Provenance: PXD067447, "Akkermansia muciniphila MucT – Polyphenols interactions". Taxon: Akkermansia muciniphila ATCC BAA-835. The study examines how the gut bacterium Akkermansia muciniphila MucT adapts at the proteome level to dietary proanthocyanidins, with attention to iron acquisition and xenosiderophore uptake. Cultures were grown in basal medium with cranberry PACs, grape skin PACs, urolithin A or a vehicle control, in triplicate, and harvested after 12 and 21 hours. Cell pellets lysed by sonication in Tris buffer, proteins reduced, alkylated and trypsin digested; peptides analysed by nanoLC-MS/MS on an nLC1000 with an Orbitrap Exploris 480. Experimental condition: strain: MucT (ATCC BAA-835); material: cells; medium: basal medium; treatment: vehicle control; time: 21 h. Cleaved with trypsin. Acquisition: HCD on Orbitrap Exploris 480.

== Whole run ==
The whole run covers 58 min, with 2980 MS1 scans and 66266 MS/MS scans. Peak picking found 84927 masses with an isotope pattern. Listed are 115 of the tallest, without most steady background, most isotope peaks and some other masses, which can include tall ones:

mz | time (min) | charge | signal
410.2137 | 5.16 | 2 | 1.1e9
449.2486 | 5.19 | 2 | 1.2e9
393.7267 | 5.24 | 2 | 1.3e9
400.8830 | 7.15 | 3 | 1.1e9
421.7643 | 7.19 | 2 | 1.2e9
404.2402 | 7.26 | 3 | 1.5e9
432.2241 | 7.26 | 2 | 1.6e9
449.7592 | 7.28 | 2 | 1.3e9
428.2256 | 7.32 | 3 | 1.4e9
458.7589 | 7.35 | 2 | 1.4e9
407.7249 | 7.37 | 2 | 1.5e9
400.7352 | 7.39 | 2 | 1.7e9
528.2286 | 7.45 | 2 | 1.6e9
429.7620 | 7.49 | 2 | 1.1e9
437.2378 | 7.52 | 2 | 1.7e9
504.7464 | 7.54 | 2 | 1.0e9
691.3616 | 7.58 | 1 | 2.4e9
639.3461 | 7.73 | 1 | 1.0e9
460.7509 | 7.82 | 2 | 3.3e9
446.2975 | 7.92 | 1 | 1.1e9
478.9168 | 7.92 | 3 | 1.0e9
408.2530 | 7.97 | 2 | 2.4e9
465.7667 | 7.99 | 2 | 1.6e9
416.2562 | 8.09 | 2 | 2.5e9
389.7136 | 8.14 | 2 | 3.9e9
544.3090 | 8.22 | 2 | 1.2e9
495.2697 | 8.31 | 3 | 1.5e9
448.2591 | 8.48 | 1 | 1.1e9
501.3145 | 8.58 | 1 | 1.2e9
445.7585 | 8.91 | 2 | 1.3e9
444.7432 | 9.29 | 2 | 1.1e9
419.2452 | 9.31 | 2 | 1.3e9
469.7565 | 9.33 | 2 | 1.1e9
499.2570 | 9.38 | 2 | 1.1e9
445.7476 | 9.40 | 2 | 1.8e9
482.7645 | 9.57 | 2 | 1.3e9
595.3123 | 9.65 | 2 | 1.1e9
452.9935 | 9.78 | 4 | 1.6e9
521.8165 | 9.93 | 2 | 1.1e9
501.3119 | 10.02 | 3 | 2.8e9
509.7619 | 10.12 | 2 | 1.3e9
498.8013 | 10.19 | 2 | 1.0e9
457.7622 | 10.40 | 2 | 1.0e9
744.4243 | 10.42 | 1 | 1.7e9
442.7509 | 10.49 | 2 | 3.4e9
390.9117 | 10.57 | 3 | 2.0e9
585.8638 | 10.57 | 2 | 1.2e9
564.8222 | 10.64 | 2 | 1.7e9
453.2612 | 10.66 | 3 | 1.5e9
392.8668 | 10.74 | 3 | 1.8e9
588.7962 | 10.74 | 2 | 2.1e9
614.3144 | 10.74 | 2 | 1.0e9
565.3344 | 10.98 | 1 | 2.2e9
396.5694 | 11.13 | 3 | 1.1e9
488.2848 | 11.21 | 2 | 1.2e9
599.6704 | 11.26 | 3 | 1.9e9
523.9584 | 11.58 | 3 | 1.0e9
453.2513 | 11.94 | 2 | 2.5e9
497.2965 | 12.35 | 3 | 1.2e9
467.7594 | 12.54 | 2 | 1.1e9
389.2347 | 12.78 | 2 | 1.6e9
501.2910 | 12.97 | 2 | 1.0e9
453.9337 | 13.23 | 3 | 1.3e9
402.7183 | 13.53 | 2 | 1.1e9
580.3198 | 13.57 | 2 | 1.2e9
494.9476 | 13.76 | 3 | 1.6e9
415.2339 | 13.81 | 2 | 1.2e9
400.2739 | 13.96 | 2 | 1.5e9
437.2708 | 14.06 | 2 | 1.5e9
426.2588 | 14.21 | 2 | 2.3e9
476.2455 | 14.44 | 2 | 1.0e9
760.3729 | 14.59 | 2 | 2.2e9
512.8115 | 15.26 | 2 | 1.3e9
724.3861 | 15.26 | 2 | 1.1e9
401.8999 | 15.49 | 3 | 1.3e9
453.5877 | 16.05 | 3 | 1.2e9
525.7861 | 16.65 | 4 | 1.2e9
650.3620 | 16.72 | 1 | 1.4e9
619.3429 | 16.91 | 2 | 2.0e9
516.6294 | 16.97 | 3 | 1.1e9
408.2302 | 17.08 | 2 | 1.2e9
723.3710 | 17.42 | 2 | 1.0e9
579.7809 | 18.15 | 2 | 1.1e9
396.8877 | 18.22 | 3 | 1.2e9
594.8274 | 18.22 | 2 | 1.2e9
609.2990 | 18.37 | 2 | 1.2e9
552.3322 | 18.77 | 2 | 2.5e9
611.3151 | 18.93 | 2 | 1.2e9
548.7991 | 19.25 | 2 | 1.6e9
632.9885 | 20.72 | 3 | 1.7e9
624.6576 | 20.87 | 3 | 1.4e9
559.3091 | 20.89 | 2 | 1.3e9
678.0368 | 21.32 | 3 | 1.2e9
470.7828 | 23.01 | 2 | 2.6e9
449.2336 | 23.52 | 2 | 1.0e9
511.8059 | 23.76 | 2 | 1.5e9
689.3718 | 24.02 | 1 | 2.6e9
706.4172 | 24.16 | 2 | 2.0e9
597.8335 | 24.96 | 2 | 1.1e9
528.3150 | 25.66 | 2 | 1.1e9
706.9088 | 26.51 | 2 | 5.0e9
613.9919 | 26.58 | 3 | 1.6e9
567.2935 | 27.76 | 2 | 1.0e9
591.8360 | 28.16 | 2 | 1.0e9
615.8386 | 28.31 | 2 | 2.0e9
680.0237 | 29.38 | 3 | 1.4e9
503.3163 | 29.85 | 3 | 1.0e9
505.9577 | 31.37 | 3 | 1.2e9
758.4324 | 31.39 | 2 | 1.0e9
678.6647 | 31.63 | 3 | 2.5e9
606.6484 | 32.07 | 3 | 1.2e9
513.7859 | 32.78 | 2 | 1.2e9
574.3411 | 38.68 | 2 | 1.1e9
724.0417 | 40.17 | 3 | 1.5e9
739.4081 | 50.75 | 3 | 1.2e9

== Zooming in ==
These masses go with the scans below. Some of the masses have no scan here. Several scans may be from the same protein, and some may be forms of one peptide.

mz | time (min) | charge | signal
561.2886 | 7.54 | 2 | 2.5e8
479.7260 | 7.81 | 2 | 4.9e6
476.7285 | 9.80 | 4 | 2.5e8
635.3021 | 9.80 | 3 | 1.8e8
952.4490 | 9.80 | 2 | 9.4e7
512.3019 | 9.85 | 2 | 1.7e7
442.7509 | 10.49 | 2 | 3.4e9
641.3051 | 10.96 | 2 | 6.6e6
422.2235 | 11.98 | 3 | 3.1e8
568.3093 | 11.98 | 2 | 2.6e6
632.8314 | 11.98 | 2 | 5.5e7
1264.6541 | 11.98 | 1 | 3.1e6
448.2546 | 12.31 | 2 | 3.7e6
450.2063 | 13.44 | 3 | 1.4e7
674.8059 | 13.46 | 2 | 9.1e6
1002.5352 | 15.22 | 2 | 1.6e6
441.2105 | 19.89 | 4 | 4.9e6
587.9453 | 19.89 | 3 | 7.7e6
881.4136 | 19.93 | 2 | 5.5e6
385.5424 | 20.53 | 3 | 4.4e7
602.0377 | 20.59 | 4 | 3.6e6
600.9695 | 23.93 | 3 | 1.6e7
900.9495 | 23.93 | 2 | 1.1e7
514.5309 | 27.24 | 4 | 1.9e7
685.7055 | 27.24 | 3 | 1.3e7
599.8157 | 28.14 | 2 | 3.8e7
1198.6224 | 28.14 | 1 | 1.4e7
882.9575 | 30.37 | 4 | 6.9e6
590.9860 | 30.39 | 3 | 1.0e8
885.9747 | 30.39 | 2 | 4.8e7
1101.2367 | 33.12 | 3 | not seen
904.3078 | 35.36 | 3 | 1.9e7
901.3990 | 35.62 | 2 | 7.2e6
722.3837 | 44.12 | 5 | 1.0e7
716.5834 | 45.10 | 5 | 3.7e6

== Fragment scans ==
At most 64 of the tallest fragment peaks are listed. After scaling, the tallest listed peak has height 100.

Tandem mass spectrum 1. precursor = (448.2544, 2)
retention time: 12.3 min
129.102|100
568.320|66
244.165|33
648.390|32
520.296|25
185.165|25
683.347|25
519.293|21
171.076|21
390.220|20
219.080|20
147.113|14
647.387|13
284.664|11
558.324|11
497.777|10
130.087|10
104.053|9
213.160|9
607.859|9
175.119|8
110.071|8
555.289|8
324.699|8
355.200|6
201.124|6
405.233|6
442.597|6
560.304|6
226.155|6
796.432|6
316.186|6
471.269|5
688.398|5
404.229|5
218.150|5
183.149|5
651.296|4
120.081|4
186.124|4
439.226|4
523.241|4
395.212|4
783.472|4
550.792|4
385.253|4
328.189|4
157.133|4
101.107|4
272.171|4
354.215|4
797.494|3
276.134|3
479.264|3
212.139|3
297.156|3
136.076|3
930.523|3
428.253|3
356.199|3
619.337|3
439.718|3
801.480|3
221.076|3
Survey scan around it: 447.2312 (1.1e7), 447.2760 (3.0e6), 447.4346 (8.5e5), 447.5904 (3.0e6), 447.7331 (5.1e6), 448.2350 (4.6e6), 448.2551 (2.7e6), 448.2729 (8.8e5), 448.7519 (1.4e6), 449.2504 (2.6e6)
Leading candidate: VLDPAQPR [confident, 99%]
Marked peaks: y1 (175.119), y2 (272.171), y4 (471.269), y5 (568.320), y5++ (284.664), y6 (683.347), y7 (796.432), b2 (213.160), b3 (328.189), a2 (185.165), int(PAQ) (297.156)

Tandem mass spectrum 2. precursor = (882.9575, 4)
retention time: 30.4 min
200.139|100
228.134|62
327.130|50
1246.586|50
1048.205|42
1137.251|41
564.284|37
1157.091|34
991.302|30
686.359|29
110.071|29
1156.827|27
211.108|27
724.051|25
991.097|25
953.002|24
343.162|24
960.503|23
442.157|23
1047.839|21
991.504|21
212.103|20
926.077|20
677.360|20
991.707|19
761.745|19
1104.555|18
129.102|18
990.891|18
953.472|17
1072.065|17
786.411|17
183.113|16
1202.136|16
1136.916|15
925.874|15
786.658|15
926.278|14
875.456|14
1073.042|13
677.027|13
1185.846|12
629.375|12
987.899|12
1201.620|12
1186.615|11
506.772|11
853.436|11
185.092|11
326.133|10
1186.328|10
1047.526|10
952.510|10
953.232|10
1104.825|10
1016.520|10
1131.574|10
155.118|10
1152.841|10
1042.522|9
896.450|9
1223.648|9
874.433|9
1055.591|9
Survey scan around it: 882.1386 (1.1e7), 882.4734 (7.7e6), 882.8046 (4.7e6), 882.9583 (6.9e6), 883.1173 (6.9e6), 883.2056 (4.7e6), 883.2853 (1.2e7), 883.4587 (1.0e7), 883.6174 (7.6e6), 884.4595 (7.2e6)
Leading candidate: ARENYKLHDPDSPLLLGHLLPSDTVQQGMQR [possible, 60%]
Marked peaks: y11 (1246.586), y22++ (1201.620), b8++ (506.772), b9++ (564.284), b17++ (960.503), b18+++ (686.359), b19+++ (724.051), b20+++ (761.745), imm(H) (110.071)

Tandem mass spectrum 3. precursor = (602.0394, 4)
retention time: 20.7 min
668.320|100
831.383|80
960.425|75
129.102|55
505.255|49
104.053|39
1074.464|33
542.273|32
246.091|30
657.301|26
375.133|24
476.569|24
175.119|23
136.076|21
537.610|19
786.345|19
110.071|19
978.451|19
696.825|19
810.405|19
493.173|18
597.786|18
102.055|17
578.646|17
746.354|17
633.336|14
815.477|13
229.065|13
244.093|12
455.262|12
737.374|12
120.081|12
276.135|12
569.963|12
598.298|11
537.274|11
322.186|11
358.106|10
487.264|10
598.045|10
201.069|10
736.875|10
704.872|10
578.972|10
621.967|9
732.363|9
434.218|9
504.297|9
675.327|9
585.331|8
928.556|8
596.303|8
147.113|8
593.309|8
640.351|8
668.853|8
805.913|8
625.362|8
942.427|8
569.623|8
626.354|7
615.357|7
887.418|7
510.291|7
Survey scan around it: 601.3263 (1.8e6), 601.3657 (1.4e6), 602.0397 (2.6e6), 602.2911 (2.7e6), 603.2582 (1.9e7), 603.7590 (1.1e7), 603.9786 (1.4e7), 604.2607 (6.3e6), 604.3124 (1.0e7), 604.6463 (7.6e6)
Leading candidate: TRFVETEDEREVKEDGYFR [confident, 99%]
Marked peaks: y1 (175.119), y2 (322.186), y4 (542.273), y5 (657.301), y6 (786.345), y11+++ (476.569), b4 (504.297), b5 (633.336), b8 (978.451), b11++ (696.825), b12++ (746.354), b13++ (810.405), b15+++ (621.967), y15-H2O++ (942.427), b4-NH3 (487.264), prec-NH3++++ (597.786), imm(E) (102.055), imm(F) (120.081), imm(Y) (136.076)

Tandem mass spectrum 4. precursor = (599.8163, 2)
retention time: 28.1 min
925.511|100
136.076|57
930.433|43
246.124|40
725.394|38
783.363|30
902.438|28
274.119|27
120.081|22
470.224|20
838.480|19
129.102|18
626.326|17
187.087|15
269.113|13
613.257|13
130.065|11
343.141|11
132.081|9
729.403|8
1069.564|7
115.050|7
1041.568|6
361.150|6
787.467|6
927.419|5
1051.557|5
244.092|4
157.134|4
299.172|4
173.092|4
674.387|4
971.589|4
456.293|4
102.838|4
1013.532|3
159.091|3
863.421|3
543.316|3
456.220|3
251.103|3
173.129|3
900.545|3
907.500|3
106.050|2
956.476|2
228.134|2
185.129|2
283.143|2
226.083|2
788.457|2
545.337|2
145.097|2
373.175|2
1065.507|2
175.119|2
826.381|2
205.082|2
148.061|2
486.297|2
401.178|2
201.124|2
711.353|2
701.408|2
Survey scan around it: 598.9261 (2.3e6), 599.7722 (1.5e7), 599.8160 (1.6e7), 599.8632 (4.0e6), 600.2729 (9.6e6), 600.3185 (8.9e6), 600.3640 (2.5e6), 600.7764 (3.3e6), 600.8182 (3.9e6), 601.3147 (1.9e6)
Leading candidate: SWSIVRPPAGE [confident, 99%]
Marked peaks: y1 (148.061), y2 (205.082), y4 (373.175), y5 (470.224), y6 (626.326), y7 (725.394), y8 (838.480), y9 (925.511), b2 (274.119), b3 (361.150), b6 (729.403), y9-H2O (907.500), b3-H2O (343.141), b4-H2O (456.220), a2 (246.124), a6 (701.408), int(SI-CO) (173.129), int(SI) (201.124), int(SIVR) (456.293), imm(W) (159.091)
Probable co-eluting peptide: DREPDIGFYS (2+), giving y1 (106.050), y2 (269.113), b3 (401.178), b5 (613.257), b7 (783.363), b8 (930.433)

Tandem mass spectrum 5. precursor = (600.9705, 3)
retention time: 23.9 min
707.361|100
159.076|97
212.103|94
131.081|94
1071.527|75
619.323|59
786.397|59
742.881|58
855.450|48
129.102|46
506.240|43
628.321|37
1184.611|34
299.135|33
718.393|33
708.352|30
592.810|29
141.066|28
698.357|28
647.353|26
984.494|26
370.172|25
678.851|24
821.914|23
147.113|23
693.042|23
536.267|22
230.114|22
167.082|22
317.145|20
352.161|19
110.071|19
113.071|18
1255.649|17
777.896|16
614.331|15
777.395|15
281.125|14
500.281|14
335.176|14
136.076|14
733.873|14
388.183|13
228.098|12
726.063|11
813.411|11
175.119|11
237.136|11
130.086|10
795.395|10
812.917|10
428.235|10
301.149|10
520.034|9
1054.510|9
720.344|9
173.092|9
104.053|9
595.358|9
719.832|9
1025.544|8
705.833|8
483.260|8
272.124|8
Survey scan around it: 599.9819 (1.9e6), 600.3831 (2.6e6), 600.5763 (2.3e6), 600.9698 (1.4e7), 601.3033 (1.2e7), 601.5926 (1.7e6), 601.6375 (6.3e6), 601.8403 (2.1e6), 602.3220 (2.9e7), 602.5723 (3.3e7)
Leading candidate: ASASAGTALSEHVLGNGMK [confident, 99%]
Marked peaks: y1 (147.113), y3 (335.176), y5 (506.240), y6 (619.323), y7 (718.393), y8 (855.450), y9 (984.494), y10 (1071.527), y10++ (536.267), y11 (1184.611), y11++ (592.810), y12 (1255.649), y12++ (628.321), y13++ (678.851), y14++ (707.361), y15++ (742.881), y16++ (786.397), y17++ (821.914), b2 (159.076), b3 (230.114), b4 (317.145), b5 (388.183), b16++ (733.873), y1-H2O (129.102), y1-NH3 (130.086), y14-H2O++ (698.357), y16-H2O++ (777.395), y17-H2O++ (812.917), b2-H2O (141.066), b3-H2O (212.103), b4-H2O (299.135), b5-H2O (370.172), a2 (131.081), int(TA) (173.092), int(HV) (237.136), int(AGTA) (301.149), imm(M) (104.053), imm(H) (110.071), y16-H2O++ isotope (777.896)

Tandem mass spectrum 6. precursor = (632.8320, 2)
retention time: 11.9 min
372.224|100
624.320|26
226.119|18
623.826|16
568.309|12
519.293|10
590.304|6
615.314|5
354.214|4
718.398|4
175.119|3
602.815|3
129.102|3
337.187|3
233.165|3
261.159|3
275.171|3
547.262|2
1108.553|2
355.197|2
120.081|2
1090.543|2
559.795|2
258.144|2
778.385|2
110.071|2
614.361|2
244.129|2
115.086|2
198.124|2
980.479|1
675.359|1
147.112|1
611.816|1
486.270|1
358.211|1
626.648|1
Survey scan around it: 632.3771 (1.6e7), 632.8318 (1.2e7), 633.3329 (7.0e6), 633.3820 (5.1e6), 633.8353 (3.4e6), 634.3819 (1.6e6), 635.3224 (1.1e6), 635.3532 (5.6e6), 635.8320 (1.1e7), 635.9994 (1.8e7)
Leading candidate: EGGFRKPGFGGR [probable, 90%]
Marked peaks: y1 (175.119), y6 (590.304), y7 (718.398), y11++ (568.309), b5 (547.262), b6 (675.359), b11 (1090.543), y11-NH3++ (559.795), prec-H2O++ (623.826), prec-NH3++ (624.320), imm(F) (120.081)

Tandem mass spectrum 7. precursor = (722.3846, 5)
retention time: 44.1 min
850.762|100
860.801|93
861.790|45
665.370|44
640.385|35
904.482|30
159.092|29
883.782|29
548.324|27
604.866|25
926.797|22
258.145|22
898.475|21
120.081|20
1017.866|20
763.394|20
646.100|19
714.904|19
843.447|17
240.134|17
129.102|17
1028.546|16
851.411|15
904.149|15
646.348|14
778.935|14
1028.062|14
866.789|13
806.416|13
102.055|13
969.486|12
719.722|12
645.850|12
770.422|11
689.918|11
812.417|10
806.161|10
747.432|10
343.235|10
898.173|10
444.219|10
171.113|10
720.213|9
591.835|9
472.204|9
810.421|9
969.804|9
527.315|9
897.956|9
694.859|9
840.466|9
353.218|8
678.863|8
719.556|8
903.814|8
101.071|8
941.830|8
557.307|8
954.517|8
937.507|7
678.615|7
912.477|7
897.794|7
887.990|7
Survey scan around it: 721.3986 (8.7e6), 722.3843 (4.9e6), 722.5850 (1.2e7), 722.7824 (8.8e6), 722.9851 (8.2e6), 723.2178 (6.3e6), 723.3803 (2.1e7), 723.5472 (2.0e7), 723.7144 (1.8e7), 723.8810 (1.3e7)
Leading candidate: IGSLWGGDLEPGGWKFLDDADVALSLKNPPRQR [probable, 90%]
Marked peaks: y9++ (548.324), y10++ (604.866), y11++ (640.385), y12++ (689.918), y13++ (747.432), y15++ (840.466), y17++ (954.517), y18++ (1028.062), y23+++ (860.801), y24+++ (903.814), y28+++ (1017.866), b2 (171.113), b3 (258.145), b5 (557.307), b3-H2O (240.134), b4-H2O (353.218), imm(Q) (101.071), imm(E) (102.055), imm(F) (120.081), imm(W) (159.092), y24+++ isotope (904.149), y24+++ 2nd isotope (904.482)

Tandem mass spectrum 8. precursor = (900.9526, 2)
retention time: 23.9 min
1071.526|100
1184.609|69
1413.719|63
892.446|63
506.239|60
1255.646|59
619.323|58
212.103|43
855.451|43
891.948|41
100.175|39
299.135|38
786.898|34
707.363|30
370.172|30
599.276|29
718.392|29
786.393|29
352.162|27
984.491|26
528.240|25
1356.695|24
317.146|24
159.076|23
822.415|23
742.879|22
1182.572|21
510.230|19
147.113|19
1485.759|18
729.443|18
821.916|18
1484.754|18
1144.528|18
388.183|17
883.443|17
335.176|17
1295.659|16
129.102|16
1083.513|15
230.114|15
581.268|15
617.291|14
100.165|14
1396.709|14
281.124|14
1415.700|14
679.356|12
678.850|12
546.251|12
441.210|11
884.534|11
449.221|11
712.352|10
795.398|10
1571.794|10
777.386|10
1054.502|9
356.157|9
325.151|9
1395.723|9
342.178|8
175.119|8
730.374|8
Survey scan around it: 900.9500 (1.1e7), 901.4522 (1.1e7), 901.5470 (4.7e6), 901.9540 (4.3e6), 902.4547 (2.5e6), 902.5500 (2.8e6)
The same neutral mass as scan 5, in a different charge state and at about the same time. The peaks in common include that scan's y10, y11, y12, y13++, y14++, y15++, y16++ and y17++.
Leading candidate: ASASAGTALSEHVLGNGMK [confident, 99%]
Marked peaks: y1 (147.113), y3 (335.176), y4 (449.221), y5 (506.239), y6 (619.323), y7 (718.392), y8 (855.451), y9 (984.491), y10 (1071.526), y11 (1184.609), y12 (1255.646), y13 (1356.695), y13++ (678.850), y14 (1413.719), y14++ (707.363), y15 (1484.754), y15++ (742.879), y16 (1571.794), y16++ (786.393), y17++ (821.916), b2 (159.076), b3 (230.114), b4 (317.146), b5 (388.183), b7 (546.251), b8 (617.291), b9 (730.374), b12 (1083.513), b13 (1182.572), b14 (1295.659), y1-H2O (129.102), y10-NH3 (1054.502), y16-H2O++ (777.386), b3-H2O (212.103), b4-H2O (299.135), b5-H2O (370.172), b7-H2O (528.240), b8-H2O (599.276), prec-H2O++ (891.948), int(LGNG) (342.178), y13++ isotope (679.356), y16++ isotope (786.898), y17++ isotope (822.415), prec-H2O++ isotope (892.446), y15 isotope (1485.759)

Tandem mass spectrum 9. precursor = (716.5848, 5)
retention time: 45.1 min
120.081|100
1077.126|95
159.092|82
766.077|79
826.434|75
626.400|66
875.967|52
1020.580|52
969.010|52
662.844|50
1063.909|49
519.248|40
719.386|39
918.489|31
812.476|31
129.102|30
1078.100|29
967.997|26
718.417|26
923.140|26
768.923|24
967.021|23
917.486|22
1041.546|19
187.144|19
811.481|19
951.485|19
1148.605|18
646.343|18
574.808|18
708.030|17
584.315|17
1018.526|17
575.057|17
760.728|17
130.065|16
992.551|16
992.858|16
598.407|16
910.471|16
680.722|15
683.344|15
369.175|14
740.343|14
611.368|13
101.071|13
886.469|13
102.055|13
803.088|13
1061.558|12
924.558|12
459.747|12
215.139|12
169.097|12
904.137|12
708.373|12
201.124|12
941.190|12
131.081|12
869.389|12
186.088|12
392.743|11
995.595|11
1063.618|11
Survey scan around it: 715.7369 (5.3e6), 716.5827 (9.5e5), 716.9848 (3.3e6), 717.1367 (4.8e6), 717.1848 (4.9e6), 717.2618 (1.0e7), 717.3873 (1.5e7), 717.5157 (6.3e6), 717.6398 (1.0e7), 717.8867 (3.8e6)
Leading candidate: VRIGSLWGGDLEPGGWKFLDDADVALSLKNPPR [probable, 90%]
Marked peaks: y5 (611.368), y7 (811.481), y8 (924.558), y9 (995.595), y21++ (1148.605), y21+++ (766.077), y25+++ (904.137), y26+++ (923.140), b6 (626.400), b7 (812.476), b10 (1041.546), b14++ (719.386), b2-NH3++ (120.081), a6 (598.407), imm(E) (102.055), imm(W) (159.092)

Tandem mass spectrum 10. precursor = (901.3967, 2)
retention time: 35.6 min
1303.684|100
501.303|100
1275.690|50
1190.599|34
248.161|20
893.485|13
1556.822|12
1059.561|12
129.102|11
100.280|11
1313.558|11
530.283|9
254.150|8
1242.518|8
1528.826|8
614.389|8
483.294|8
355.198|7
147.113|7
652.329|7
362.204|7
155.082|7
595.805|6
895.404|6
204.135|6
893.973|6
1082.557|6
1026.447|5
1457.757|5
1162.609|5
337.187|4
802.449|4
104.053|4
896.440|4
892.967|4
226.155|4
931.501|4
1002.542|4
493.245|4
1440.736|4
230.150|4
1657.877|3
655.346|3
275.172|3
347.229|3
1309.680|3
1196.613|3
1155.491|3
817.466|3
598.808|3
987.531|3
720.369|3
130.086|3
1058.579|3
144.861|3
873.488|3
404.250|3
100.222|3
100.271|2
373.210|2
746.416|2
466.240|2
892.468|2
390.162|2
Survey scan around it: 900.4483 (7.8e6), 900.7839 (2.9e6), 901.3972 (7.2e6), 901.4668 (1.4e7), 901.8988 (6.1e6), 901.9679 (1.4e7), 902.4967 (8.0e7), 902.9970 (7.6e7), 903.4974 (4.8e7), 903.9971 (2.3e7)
Leading candidate: SSASGVASEMGADWFGSR [probable, 90%]
Marked peaks: y4 (466.240), y8 (895.404), y9 (1026.447), y10 (1155.491), y11 (1242.518), y12 (1313.558), b5 (390.162), imm(M) (104.053)
Probable co-eluting peptide: GVAARLQEAADNLMSAGK (2+), giving y1 (147.113), y2 (204.135), y3 (275.172), y4 (362.204), y5 (493.245), y7 (720.369), b11 (1082.557), b13 (1309.680)

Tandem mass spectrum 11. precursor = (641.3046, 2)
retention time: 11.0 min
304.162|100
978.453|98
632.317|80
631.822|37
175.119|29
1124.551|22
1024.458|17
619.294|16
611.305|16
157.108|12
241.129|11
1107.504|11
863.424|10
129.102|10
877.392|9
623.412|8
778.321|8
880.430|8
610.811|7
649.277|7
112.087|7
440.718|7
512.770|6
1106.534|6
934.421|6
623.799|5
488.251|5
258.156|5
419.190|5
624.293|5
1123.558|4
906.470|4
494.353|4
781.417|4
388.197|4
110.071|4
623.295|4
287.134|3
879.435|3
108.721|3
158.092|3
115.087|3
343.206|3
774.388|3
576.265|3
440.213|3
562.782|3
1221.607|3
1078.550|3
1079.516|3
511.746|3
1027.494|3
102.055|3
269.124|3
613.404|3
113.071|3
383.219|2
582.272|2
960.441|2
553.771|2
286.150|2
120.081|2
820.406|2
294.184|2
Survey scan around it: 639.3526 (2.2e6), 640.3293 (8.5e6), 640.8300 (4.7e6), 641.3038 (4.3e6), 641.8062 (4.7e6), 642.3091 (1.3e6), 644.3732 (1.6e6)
Leading candidate: TRFVETEDER [probable, 90%]
Marked peaks: y1 (175.119), y2 (304.162), y3 (419.190), y5 (649.277), y6 (778.321), y7 (877.392), y8 (1024.458), b2 (258.156), b7 (863.424), b8 (978.453), b9 (1107.504), y1-H2O (157.108), y1-NH3 (158.092), y2-H2O (286.150), y2-NH3 (287.134), y9-NH3++ (582.272), b2-NH3 (241.129), b3-NH3 (388.197), b8-H2O (960.441), imm(E) (102.055), imm(R-NH3) (112.087), imm(F) (120.081)

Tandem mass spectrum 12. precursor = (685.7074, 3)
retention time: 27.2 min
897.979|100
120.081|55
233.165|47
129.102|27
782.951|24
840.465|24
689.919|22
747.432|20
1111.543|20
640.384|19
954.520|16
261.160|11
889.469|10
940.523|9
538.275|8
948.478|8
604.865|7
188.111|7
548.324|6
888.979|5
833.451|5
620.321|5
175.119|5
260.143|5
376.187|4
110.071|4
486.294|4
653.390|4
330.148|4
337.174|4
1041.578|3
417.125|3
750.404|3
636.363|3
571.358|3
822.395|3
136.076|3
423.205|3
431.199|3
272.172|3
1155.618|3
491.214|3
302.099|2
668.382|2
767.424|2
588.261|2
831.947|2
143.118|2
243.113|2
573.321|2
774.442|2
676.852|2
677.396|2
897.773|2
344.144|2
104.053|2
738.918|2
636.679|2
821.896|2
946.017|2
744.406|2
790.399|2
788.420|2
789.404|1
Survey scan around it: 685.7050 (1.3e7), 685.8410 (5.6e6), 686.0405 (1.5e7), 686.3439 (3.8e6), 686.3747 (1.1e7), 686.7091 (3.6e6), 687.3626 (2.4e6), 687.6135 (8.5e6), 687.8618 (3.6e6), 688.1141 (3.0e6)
Against scan 7, the neutral mass is about 1552.79 Da lighter. The peaks in common include scan 7's y9++, y10++, y11++, y12++, y13++, y15++ and y17++.
Leading candidate: FLDDADVALSLKNPPRQR [confident, 99%]
Marked peaks: y1 (175.119), y5 (653.390), y6 (767.424), y9++ (548.324), y10++ (604.865), y11++ (640.384), y12++ (689.919), y13++ (747.432), y14++ (782.951), y15++ (840.465), y16++ (897.979), y17++ (954.520), y17+++ (636.679), b2 (261.160), b3 (376.187), b4 (491.214), y5-NH3 (636.363), y13-NH3++ (738.918), y14-NH3++ (774.442), y15-NH3++ (831.947), y16-H2O++ (888.979), y16-NH3++ (889.469), b15-NH3++ (790.399), a2 (233.165), int(DDA) (302.099), int(LDD) (344.144), int(DDAD) (417.125), imm(F) (120.081)
Probable co-eluting peptide: MKYDFDTVVPR (2+), giving b2 (260.143), y2 (272.172), b3 (423.205), y5 (571.358), y7 (833.451), y8 (948.478), y9 (1111.543)

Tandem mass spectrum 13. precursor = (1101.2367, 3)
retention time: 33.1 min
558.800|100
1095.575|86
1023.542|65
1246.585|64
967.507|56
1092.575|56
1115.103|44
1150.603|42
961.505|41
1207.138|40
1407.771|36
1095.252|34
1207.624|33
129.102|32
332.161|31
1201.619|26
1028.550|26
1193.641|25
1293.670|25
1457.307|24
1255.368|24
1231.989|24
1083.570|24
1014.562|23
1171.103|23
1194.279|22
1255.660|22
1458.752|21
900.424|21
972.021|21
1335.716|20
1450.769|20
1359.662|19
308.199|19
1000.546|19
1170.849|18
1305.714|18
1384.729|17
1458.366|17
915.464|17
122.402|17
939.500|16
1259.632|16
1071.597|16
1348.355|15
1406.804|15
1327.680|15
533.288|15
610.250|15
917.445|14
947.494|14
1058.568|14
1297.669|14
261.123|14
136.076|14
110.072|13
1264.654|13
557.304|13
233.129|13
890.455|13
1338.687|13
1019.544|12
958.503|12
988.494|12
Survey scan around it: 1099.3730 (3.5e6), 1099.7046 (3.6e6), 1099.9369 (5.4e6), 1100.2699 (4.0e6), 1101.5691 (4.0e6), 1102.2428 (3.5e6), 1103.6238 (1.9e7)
Leading candidate: ENYKLHDPDSPLLLGHLLPSDTVQQGMQR [probable, 90%]
Marked peaks: y11 (1246.585), y12 (1359.662), y16++ (890.455), y20++ (1095.575), y22++ (1201.619), y24++ (1327.680), b7 (900.424), b16++ (915.464), b17++ (972.021), b18++ (1028.550), b18-H2O++ (1019.544), imm(H) (110.072), imm(Y) (136.076)

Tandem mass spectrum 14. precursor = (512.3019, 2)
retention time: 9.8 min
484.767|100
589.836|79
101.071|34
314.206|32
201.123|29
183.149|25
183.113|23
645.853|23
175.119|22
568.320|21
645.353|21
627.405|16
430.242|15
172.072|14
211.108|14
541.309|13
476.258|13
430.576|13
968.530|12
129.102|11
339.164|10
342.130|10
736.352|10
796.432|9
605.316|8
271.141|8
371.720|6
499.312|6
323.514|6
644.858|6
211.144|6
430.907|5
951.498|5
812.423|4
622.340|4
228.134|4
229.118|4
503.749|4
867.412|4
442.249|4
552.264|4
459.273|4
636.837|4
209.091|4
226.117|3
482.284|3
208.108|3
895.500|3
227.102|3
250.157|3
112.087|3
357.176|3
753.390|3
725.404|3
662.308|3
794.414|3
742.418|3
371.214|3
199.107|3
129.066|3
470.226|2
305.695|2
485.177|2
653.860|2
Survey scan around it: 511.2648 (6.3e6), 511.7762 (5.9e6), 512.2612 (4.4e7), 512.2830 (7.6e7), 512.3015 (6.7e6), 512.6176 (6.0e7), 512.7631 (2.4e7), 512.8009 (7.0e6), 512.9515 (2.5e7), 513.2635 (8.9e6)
Against scan 1, this peptide measures about 128.10 Da heavier. Shared peaks include that scan's y1, y5 and y7.
Leading candidate: KVLDPAQPR [probable, 90%]
Marked peaks: y1 (175.119), y5 (568.320), y7 (796.432), y8 (895.500), b2-NH3 (211.144), imm(Q) (101.071), imm(R-NH3) (112.087)
Probable co-eluting peptide: EVQPIPEDKPARR (3+), giving b2 (229.118), b3 (357.176), y4 (499.312), y5 (627.405), y8 (968.530)

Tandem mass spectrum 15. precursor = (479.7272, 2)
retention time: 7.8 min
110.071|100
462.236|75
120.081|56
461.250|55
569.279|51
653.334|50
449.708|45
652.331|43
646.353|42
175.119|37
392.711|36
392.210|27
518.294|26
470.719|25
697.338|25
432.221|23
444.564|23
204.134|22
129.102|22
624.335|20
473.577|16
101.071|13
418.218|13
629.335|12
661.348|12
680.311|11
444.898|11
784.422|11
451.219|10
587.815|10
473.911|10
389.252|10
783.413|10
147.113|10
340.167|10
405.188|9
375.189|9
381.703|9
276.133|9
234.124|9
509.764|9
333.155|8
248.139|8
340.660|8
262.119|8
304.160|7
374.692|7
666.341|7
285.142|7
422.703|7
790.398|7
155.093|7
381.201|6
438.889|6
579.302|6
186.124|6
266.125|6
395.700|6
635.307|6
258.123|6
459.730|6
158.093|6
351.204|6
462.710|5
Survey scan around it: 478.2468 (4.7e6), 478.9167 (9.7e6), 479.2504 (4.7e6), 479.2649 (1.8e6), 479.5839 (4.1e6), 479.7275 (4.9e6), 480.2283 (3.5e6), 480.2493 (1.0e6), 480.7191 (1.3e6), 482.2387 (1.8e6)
Leading candidate: GGFQHQER [confident, 99%]
Marked peaks: y1 (175.119), y2 (304.160), y3 (432.221), y4 (569.279), y4++ (285.142), y5 (697.338), y6++ (422.703), y7++ (451.219), b3 (262.119), y1-NH3 (158.093), y4-H2O++ (276.133), y5-NH3 (680.311), y5-H2O++ (340.167), y5-NH3++ (340.660), a3 (234.124), prec-H2O++ (470.719), int(GFQ) (333.155), imm(Q) (101.071), imm(H) (110.071), imm(F) (120.081)

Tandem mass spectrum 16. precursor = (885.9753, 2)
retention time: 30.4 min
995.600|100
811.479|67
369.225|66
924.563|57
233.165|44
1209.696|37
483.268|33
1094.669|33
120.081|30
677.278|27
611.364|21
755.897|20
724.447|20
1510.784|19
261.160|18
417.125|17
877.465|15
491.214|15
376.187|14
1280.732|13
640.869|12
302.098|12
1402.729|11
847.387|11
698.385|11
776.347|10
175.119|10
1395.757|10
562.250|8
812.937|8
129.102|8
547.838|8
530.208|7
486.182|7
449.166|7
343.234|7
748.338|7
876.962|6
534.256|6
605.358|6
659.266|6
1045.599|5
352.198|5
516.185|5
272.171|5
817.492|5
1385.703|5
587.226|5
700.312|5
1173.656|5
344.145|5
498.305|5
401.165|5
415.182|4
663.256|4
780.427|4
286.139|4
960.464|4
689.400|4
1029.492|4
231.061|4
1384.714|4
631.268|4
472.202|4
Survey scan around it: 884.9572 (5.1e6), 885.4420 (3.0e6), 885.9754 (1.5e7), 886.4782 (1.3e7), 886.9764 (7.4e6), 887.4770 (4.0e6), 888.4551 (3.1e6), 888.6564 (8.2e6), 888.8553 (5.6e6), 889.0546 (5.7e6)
Against scan 12, this peptide measures about 284.16 Da lighter. Shared peaks include that scan's b2, b3, b4 and y1. Moved by the same mass, divided by the ion's charge: that scan's y5 to 369.225 (y3 here), y6 to 483.268 (y4 here), y11++ to 498.305 (y9++ here), y12++ to 547.838 (y10++ here), y13++ to 605.358 (y11++ here).
Leading candidate: FLDDADVALSLKNPPR [confident, 99%]
Marked peaks: y1 (175.119), y2 (272.171), y3 (369.225), y4 (483.268), y5 (611.364), y6 (724.447), y7 (811.479), y8 (924.563), y9 (995.600), y9++ (498.305), y10 (1094.669), y10++ (547.838), y11 (1209.696), y11++ (605.358), y12 (1280.732), y12++ (640.869), y13 (1395.757), y13++ (698.385), y14 (1510.784), y14++ (755.897), b2 (261.160), b3 (376.187), b4 (491.214), b5 (562.250), b6 (677.278), b7 (776.347), b8 (847.387), b9 (960.464), b13 (1402.729), y3-NH3 (352.198), b6-H2O (659.266), b10-H2O (1029.492), b13-H2O (1384.714), b13-NH3 (1385.703), a2 (233.165), a5 (534.256), prec-H2O++ (876.962), prec-NH3++ (877.465), int(DD) (231.061), int(ADV) (286.139), int(DDA) (302.098), int(LDD) (344.145), int(DADV) (401.165), int(LDDA) (415.182), int(DDAD) (417.125), imm(F) (120.081)

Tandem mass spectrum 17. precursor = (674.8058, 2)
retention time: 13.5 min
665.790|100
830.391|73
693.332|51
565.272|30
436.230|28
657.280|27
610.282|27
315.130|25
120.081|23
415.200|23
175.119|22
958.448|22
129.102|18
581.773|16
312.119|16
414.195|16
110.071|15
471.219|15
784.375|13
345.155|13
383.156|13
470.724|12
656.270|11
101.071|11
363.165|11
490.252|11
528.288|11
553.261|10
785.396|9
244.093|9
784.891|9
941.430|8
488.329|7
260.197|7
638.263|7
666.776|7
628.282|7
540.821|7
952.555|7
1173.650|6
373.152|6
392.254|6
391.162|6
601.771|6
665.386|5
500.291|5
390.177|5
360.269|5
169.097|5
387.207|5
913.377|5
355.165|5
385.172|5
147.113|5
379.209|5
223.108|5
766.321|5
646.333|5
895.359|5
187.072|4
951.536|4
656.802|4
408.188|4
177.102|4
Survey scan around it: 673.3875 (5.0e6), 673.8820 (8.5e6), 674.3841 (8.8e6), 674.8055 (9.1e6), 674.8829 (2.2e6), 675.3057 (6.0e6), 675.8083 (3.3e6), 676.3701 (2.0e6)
Leading candidate: EGGFQHQEGGFR [confident, 99%]
Marked peaks: y1 (175.119), y3 (379.209), y4 (436.230), y5 (565.272), y6 (693.332), y7 (830.391), y8 (958.448), y9++ (553.261), y10++ (581.773), y11++ (610.282), b2 (187.072), b3 (244.093), b4 (391.162), b8 (913.377), y8-NH3 (941.430), y8-H2O++ (470.724), y8-NH3++ (471.219), y11-NH3++ (601.771), b4-H2O (373.152), b6-H2O (638.263), b7-H2O (766.321), a4 (363.165), int(QEG) (315.130), int(GGFQ) (390.177), imm(Q) (101.071), imm(H) (110.071), imm(F) (120.081)

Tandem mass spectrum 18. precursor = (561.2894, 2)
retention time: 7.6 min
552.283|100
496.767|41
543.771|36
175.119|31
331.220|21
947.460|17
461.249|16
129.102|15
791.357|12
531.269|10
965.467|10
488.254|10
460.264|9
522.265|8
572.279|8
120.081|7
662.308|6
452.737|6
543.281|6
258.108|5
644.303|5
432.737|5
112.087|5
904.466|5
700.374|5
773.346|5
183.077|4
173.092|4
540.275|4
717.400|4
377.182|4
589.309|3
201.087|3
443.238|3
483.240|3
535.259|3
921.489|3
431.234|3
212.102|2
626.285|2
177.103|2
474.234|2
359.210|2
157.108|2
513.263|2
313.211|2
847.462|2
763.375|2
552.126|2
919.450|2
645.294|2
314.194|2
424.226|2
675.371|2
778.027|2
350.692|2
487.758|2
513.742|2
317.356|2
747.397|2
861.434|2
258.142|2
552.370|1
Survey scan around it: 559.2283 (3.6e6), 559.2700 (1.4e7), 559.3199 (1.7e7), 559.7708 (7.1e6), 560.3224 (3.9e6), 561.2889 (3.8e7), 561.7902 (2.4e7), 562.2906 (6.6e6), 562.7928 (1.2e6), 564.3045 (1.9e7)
Leading candidate: EAGFKEERR [confident, 99%]
Marked peaks: y1 (175.119), y2 (331.220), y3 (460.264), y4 (589.309), y5 (717.400), y6++ (432.737), y7 (921.489), y7++ (461.249), y8++ (496.767), b2 (201.087), b3 (258.108), b6 (662.308), b7 (791.357), b8 (947.460), b8++ (474.234), y1-H2O (157.108), y2-H2O (313.211), y2-NH3 (314.194), y3-NH3 (443.238), y4-NH3 (572.279), y5-NH3 (700.374), y5-NH3++ (350.692), y6-NH3++ (424.226), y7-NH3 (904.466), y7-NH3++ (452.737), y8-H2O++ (487.758), y8-NH3++ (488.254), b2-H2O (183.077), b6-H2O (644.303), b6-NH3 (645.294), b7-H2O (773.346), a2 (173.092), prec-H2O++ (552.283), imm(R-NH3) (112.087), imm(F) (120.081)

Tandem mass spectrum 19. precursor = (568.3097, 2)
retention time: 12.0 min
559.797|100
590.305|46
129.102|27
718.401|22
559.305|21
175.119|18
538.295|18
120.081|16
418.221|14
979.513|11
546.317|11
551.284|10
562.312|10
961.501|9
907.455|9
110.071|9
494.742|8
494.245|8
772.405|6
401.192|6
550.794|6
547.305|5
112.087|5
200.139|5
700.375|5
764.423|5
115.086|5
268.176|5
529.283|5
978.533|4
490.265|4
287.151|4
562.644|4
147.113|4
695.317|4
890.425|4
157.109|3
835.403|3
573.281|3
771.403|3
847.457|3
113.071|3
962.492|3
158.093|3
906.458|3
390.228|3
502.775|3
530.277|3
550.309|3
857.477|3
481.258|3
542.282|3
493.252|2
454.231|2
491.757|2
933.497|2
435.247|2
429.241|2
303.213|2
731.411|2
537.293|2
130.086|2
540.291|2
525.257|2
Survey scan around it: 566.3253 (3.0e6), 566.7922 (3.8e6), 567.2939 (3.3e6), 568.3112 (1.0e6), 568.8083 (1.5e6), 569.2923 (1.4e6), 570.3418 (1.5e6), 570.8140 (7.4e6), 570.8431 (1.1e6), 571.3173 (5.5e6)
Against scan 6, the neutral mass is about 129.04 Da lighter. The two peak together, so the shorter may have broken off the longer in the ion source. The peaks in common include scan 6's y1, y6 and y7. Shifted by that mass: that scan's b5 to 418.221 (b4 here), b6 to 546.317 (b5 here), b11 to 961.501 (b10 here).
Leading candidate: GGFRKPGFGGR [confident, 99%]
Marked peaks: y1 (175.119), y5 (493.252), y6 (590.305), y7 (718.401), b4 (418.221), b5 (546.317), b8 (847.457), b10 (961.501), b10++ (481.258), y1-H2O (157.109), y1-NH3 (158.093), y6-NH3 (573.281), y8-NH3 (857.477), y8-NH3++ (429.241), y9-NH3++ (502.775), b4-NH3 (401.192), b5-NH3 (529.283), a4 (390.228), prec-H2O++ (559.305), prec-NH3++ (559.797), imm(R-NH3) (112.087), imm(F) (120.081)

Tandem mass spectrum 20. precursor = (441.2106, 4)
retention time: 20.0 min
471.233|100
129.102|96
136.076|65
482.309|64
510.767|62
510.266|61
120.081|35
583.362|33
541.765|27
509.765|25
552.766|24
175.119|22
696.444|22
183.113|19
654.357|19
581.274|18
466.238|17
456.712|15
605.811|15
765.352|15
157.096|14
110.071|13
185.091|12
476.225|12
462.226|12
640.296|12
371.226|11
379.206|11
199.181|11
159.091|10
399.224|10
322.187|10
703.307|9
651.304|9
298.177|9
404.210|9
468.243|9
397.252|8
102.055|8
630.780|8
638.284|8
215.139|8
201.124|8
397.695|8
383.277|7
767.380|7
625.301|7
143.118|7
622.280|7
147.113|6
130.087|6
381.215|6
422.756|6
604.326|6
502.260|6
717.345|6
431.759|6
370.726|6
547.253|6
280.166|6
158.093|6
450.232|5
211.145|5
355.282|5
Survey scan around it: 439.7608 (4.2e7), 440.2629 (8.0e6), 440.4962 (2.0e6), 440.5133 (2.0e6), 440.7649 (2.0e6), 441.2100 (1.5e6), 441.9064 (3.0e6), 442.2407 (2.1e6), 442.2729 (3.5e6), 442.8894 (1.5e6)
Leading candidate: EVKEDGYFRGDSGFR [confident, 99%]
Marked peaks: y1 (175.119), y2 (322.187), y3 (379.206), y4 (466.238), y5 (581.274), y6 (638.284), y7++ (397.695), y8++ (471.233), y9++ (552.766), y12++ (703.307), y1-NH3 (158.093), y8-H2O++ (462.226), b4-H2O (468.243), b6-H2O (640.296), a1 (102.055), a2 (201.124), int(FRGD) (476.225), imm(F) (120.081), imm(Y) (136.076)

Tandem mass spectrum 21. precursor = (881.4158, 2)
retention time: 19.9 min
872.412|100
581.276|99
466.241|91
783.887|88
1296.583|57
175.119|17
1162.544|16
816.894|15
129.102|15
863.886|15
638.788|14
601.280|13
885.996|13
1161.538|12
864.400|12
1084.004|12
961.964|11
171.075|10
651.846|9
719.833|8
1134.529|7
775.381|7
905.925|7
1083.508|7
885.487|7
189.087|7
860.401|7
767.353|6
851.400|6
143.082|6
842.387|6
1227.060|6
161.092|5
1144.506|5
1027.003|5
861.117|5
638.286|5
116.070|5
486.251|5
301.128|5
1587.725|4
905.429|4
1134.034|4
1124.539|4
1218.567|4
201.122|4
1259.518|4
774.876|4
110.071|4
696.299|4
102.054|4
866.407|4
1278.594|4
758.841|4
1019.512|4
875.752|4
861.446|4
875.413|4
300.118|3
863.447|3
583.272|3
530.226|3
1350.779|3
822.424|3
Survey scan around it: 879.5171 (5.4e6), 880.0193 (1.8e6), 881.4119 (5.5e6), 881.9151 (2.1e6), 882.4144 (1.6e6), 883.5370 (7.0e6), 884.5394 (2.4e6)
Same neutral mass as scan 20, at another charge and at about the same time. The peaks in common include scan 20's y1, y4, y5 and y6.
Leading candidate: EVKEDGYFRGDSGFR [confident, 99%]
Marked peaks: y1 (175.119), y4 (466.241), y5 (581.276), y6 (638.286), y10 (1161.538), y11++ (638.788), y13++ (767.353), y14++ (816.894), b4 (486.251), b5 (601.280), b9 (1124.539), b11 (1296.583), b14 (1587.725), y10-NH3 (1144.506), y13-NH3++ (758.841), b5-H2O (583.272), b11-H2O (1278.594), a1 (102.054), a2 (201.122), prec-H2O++ (872.412), y10 isotope (1162.544)

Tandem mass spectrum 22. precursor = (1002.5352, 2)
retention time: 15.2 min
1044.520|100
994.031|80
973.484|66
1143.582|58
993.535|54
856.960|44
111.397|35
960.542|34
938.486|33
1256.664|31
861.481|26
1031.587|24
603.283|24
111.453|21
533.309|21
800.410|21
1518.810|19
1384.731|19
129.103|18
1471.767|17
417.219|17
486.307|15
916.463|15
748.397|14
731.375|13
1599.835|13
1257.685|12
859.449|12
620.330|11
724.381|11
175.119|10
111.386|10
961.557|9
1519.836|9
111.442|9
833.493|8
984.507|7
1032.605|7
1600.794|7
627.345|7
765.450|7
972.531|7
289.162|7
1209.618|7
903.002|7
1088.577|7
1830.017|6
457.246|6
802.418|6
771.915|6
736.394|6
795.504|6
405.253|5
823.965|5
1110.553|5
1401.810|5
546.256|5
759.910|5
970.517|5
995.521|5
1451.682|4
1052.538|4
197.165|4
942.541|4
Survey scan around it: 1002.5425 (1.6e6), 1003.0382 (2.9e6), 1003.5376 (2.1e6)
Leading candidate: KYLGASQLVAGGGAKGEQGGR [confident, 99%]
Marked peaks: y1 (175.119), y3 (289.162), y4 (417.219), y5 (546.256), y6 (603.283), y7 (731.375), y8 (802.418), y9 (859.449), y10 (916.463), y11 (973.484), y12 (1044.520), y13 (1143.582), y14 (1256.664), y15 (1384.731), y16 (1471.767), y16++ (736.394), y17++ (771.915), y18 (1599.835), y18++ (800.410), y19++ (856.960), y20++ (938.486), b3 (405.253), b5 (533.309), b6 (620.330), b7 (748.397), b8 (861.481), b9 (960.542), b10 (1031.587), b15 (1401.810), b9-H2O (942.541), a8 (833.493), prec-H2O++ (993.535), prec-NH3++ (994.031)
Probable co-eluting peptide: KATGKPLVVHLHASQFDR (2+), giving b5 (486.307), b8 (795.504), y9 (1110.553), y10 (1209.618), y13 (1518.810)

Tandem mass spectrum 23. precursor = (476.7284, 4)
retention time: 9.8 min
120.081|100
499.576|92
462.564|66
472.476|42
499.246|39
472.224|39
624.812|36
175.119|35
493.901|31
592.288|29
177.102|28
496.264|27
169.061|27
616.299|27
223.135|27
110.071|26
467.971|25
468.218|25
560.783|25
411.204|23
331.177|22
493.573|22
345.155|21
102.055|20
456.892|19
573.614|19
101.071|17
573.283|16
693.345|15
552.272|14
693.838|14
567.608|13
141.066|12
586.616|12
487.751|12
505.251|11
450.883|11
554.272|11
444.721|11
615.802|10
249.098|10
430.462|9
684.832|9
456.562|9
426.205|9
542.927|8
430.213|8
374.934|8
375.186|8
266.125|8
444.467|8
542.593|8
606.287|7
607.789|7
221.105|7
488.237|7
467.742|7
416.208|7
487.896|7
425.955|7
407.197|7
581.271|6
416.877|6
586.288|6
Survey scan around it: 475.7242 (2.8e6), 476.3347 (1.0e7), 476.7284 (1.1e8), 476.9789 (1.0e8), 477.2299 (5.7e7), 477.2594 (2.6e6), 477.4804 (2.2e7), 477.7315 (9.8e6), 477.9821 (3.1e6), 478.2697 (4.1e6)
Leading candidate: EGGFQHQEGGFRENRR [confident, 99%]
Marked peaks: y1 (175.119), y3++ (223.135), y8++ (496.264), y8+++ (331.177), y9++ (560.783), y10++ (624.812), y10+++ (416.877), y11++ (693.345), y11+++ (462.564), y12+++ (505.251), y13+++ (554.272), y14+++ (573.283), y14++++ (430.213), y15+++ (592.288), y15++++ (444.467), y8-NH3++ (487.751), y9-NH3++ (552.272), y10-H2O++ (615.802), y10-NH3++ (616.299), y11-NH3++ (684.832), b2-H2O (169.061), a1 (102.055), prec-H2O++++ (472.224), prec-NH3++++ (472.476), int(QH) (266.125), imm(Q) (101.071), imm(H) (110.071), imm(F) (120.081), y14++++ isotope (430.462), y15++++ isotope (444.721), y14+++ isotope (573.614)

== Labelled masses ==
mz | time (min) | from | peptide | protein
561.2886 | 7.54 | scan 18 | EAGFKEERR | Pseudouridine synthase (B2UMD6)
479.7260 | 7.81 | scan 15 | GGFQHQER | Pseudouridine synthase (B2UMD6)
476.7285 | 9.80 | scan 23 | EGGFQHQEGGFRENRR | Pseudouridine synthase (B2UMD6)
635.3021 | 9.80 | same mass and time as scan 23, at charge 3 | EGGFQHQEGGFRENRR | Pseudouridine synthase (B2UMD6)
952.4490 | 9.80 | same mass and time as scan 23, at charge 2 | EGGFQHQEGGFRENRR | Pseudouridine synthase (B2UMD6)
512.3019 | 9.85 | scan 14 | KVLDPAQPR | Peptidase M16 domain protein (B2URQ1)
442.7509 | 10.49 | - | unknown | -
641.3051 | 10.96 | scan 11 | TRFVETEDER | Pseudouridine synthase (B2UMD6)
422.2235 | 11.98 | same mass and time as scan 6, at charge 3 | EGGFRKPGFGGR | Pseudouridine synthase (B2UMD6)
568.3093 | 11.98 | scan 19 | GGFRKPGFGGR | Pseudouridine synthase (B2UMD6)
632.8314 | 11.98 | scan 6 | EGGFRKPGFGGR | Pseudouridine synthase (B2UMD6)
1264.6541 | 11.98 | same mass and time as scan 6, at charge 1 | EGGFRKPGFGGR | Pseudouridine synthase (B2UMD6)
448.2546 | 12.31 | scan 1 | VLDPAQPR | Peptidase M16 domain protein (B2URQ1)
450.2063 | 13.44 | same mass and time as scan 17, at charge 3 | EGGFQHQEGGFR | Pseudouridine synthase (B2UMD6)
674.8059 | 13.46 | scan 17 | EGGFQHQEGGFR | Pseudouridine synthase (B2UMD6)
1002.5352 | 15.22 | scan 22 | KYLGASQLVAGGGAKGEQGGR | Pseudouridine synthase (B2UMD6)
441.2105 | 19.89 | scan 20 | EVKEDGYFRGDSGFR | Pseudouridine synthase (B2UMD6)
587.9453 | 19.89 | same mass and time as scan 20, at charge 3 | EVKEDGYFRGDSGFR | Pseudouridine synthase (B2UMD6)
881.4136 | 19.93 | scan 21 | EVKEDGYFRGDSGFR | Pseudouridine synthase (B2UMD6)
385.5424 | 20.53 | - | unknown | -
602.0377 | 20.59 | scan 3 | TRFVETEDEREVKEDGYFR | Pseudouridine synthase (B2UMD6)
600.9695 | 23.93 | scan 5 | ASASAGTALSEHVLGNGMK | Peptidase M16 domain protein (B2URQ1)
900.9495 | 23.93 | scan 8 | ASASAGTALSEHVLGNGMK | Peptidase M16 domain protein (B2URQ1)
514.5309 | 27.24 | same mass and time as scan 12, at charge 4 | FLDDADVALSLKNPPRQR | Pseudouridine synthase (B2UMD6)
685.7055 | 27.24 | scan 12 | FLDDADVALSLKNPPRQR | Pseudouridine synthase (B2UMD6)
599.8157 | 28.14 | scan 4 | SWSIVRPPAGE | Peptidase M16 domain protein (B2URQ1)
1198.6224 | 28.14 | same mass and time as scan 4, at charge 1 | SWSIVRPPAGE | Peptidase M16 domain protein (B2URQ1)
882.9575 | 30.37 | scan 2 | ARENYKLHDPDSPLLLGHLLPSDTVQQGMQR (uncertain) | DUF1848 domain-containing protein (B2URQ4), if the peptide is right
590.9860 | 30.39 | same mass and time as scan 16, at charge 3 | FLDDADVALSLKNPPR | Pseudouridine synthase (B2UMD6)
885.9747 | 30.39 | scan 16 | FLDDADVALSLKNPPR | Pseudouridine synthase (B2UMD6)
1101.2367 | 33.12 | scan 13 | ENYKLHDPDSPLLLGHLLPSDTVQQGMQR | DUF1848 domain-containing protein (B2URQ4)
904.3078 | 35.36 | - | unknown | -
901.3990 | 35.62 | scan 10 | SSASGVASEMGADWFGSR | Peptidase M16 domain protein (B2URQ1)
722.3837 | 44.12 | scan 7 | IGSLWGGDLEPGGWKFLDDADVALSLKNPPRQR | Pseudouridine synthase (B2UMD6)
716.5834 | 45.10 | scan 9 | VRIGSLWGGDLEPGGWKFLDDADVALSLKNPPR | Pseudouridine synthase (B2UMD6)

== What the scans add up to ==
- Scans 1, 4, 5, 8, 10 and 14: 5 peptides of Peptidase M16 domain protein (Amuc_1312, B2URQ1). These scans cover residues 357-374, 425-443 and 821-840 of its 840 residues.
- Scans 3, 6, 7, 9, 11, 12, 15, 16, 17, 18, 19, 20, 21, 22 and 23: 14 peptides of Pseudouridine synthase (Amuc_0242, B2UMD6). These scans cover residues 213-268, 297-321, 348-356, 373-388, 406-413 and 444-455 of its 467 residues.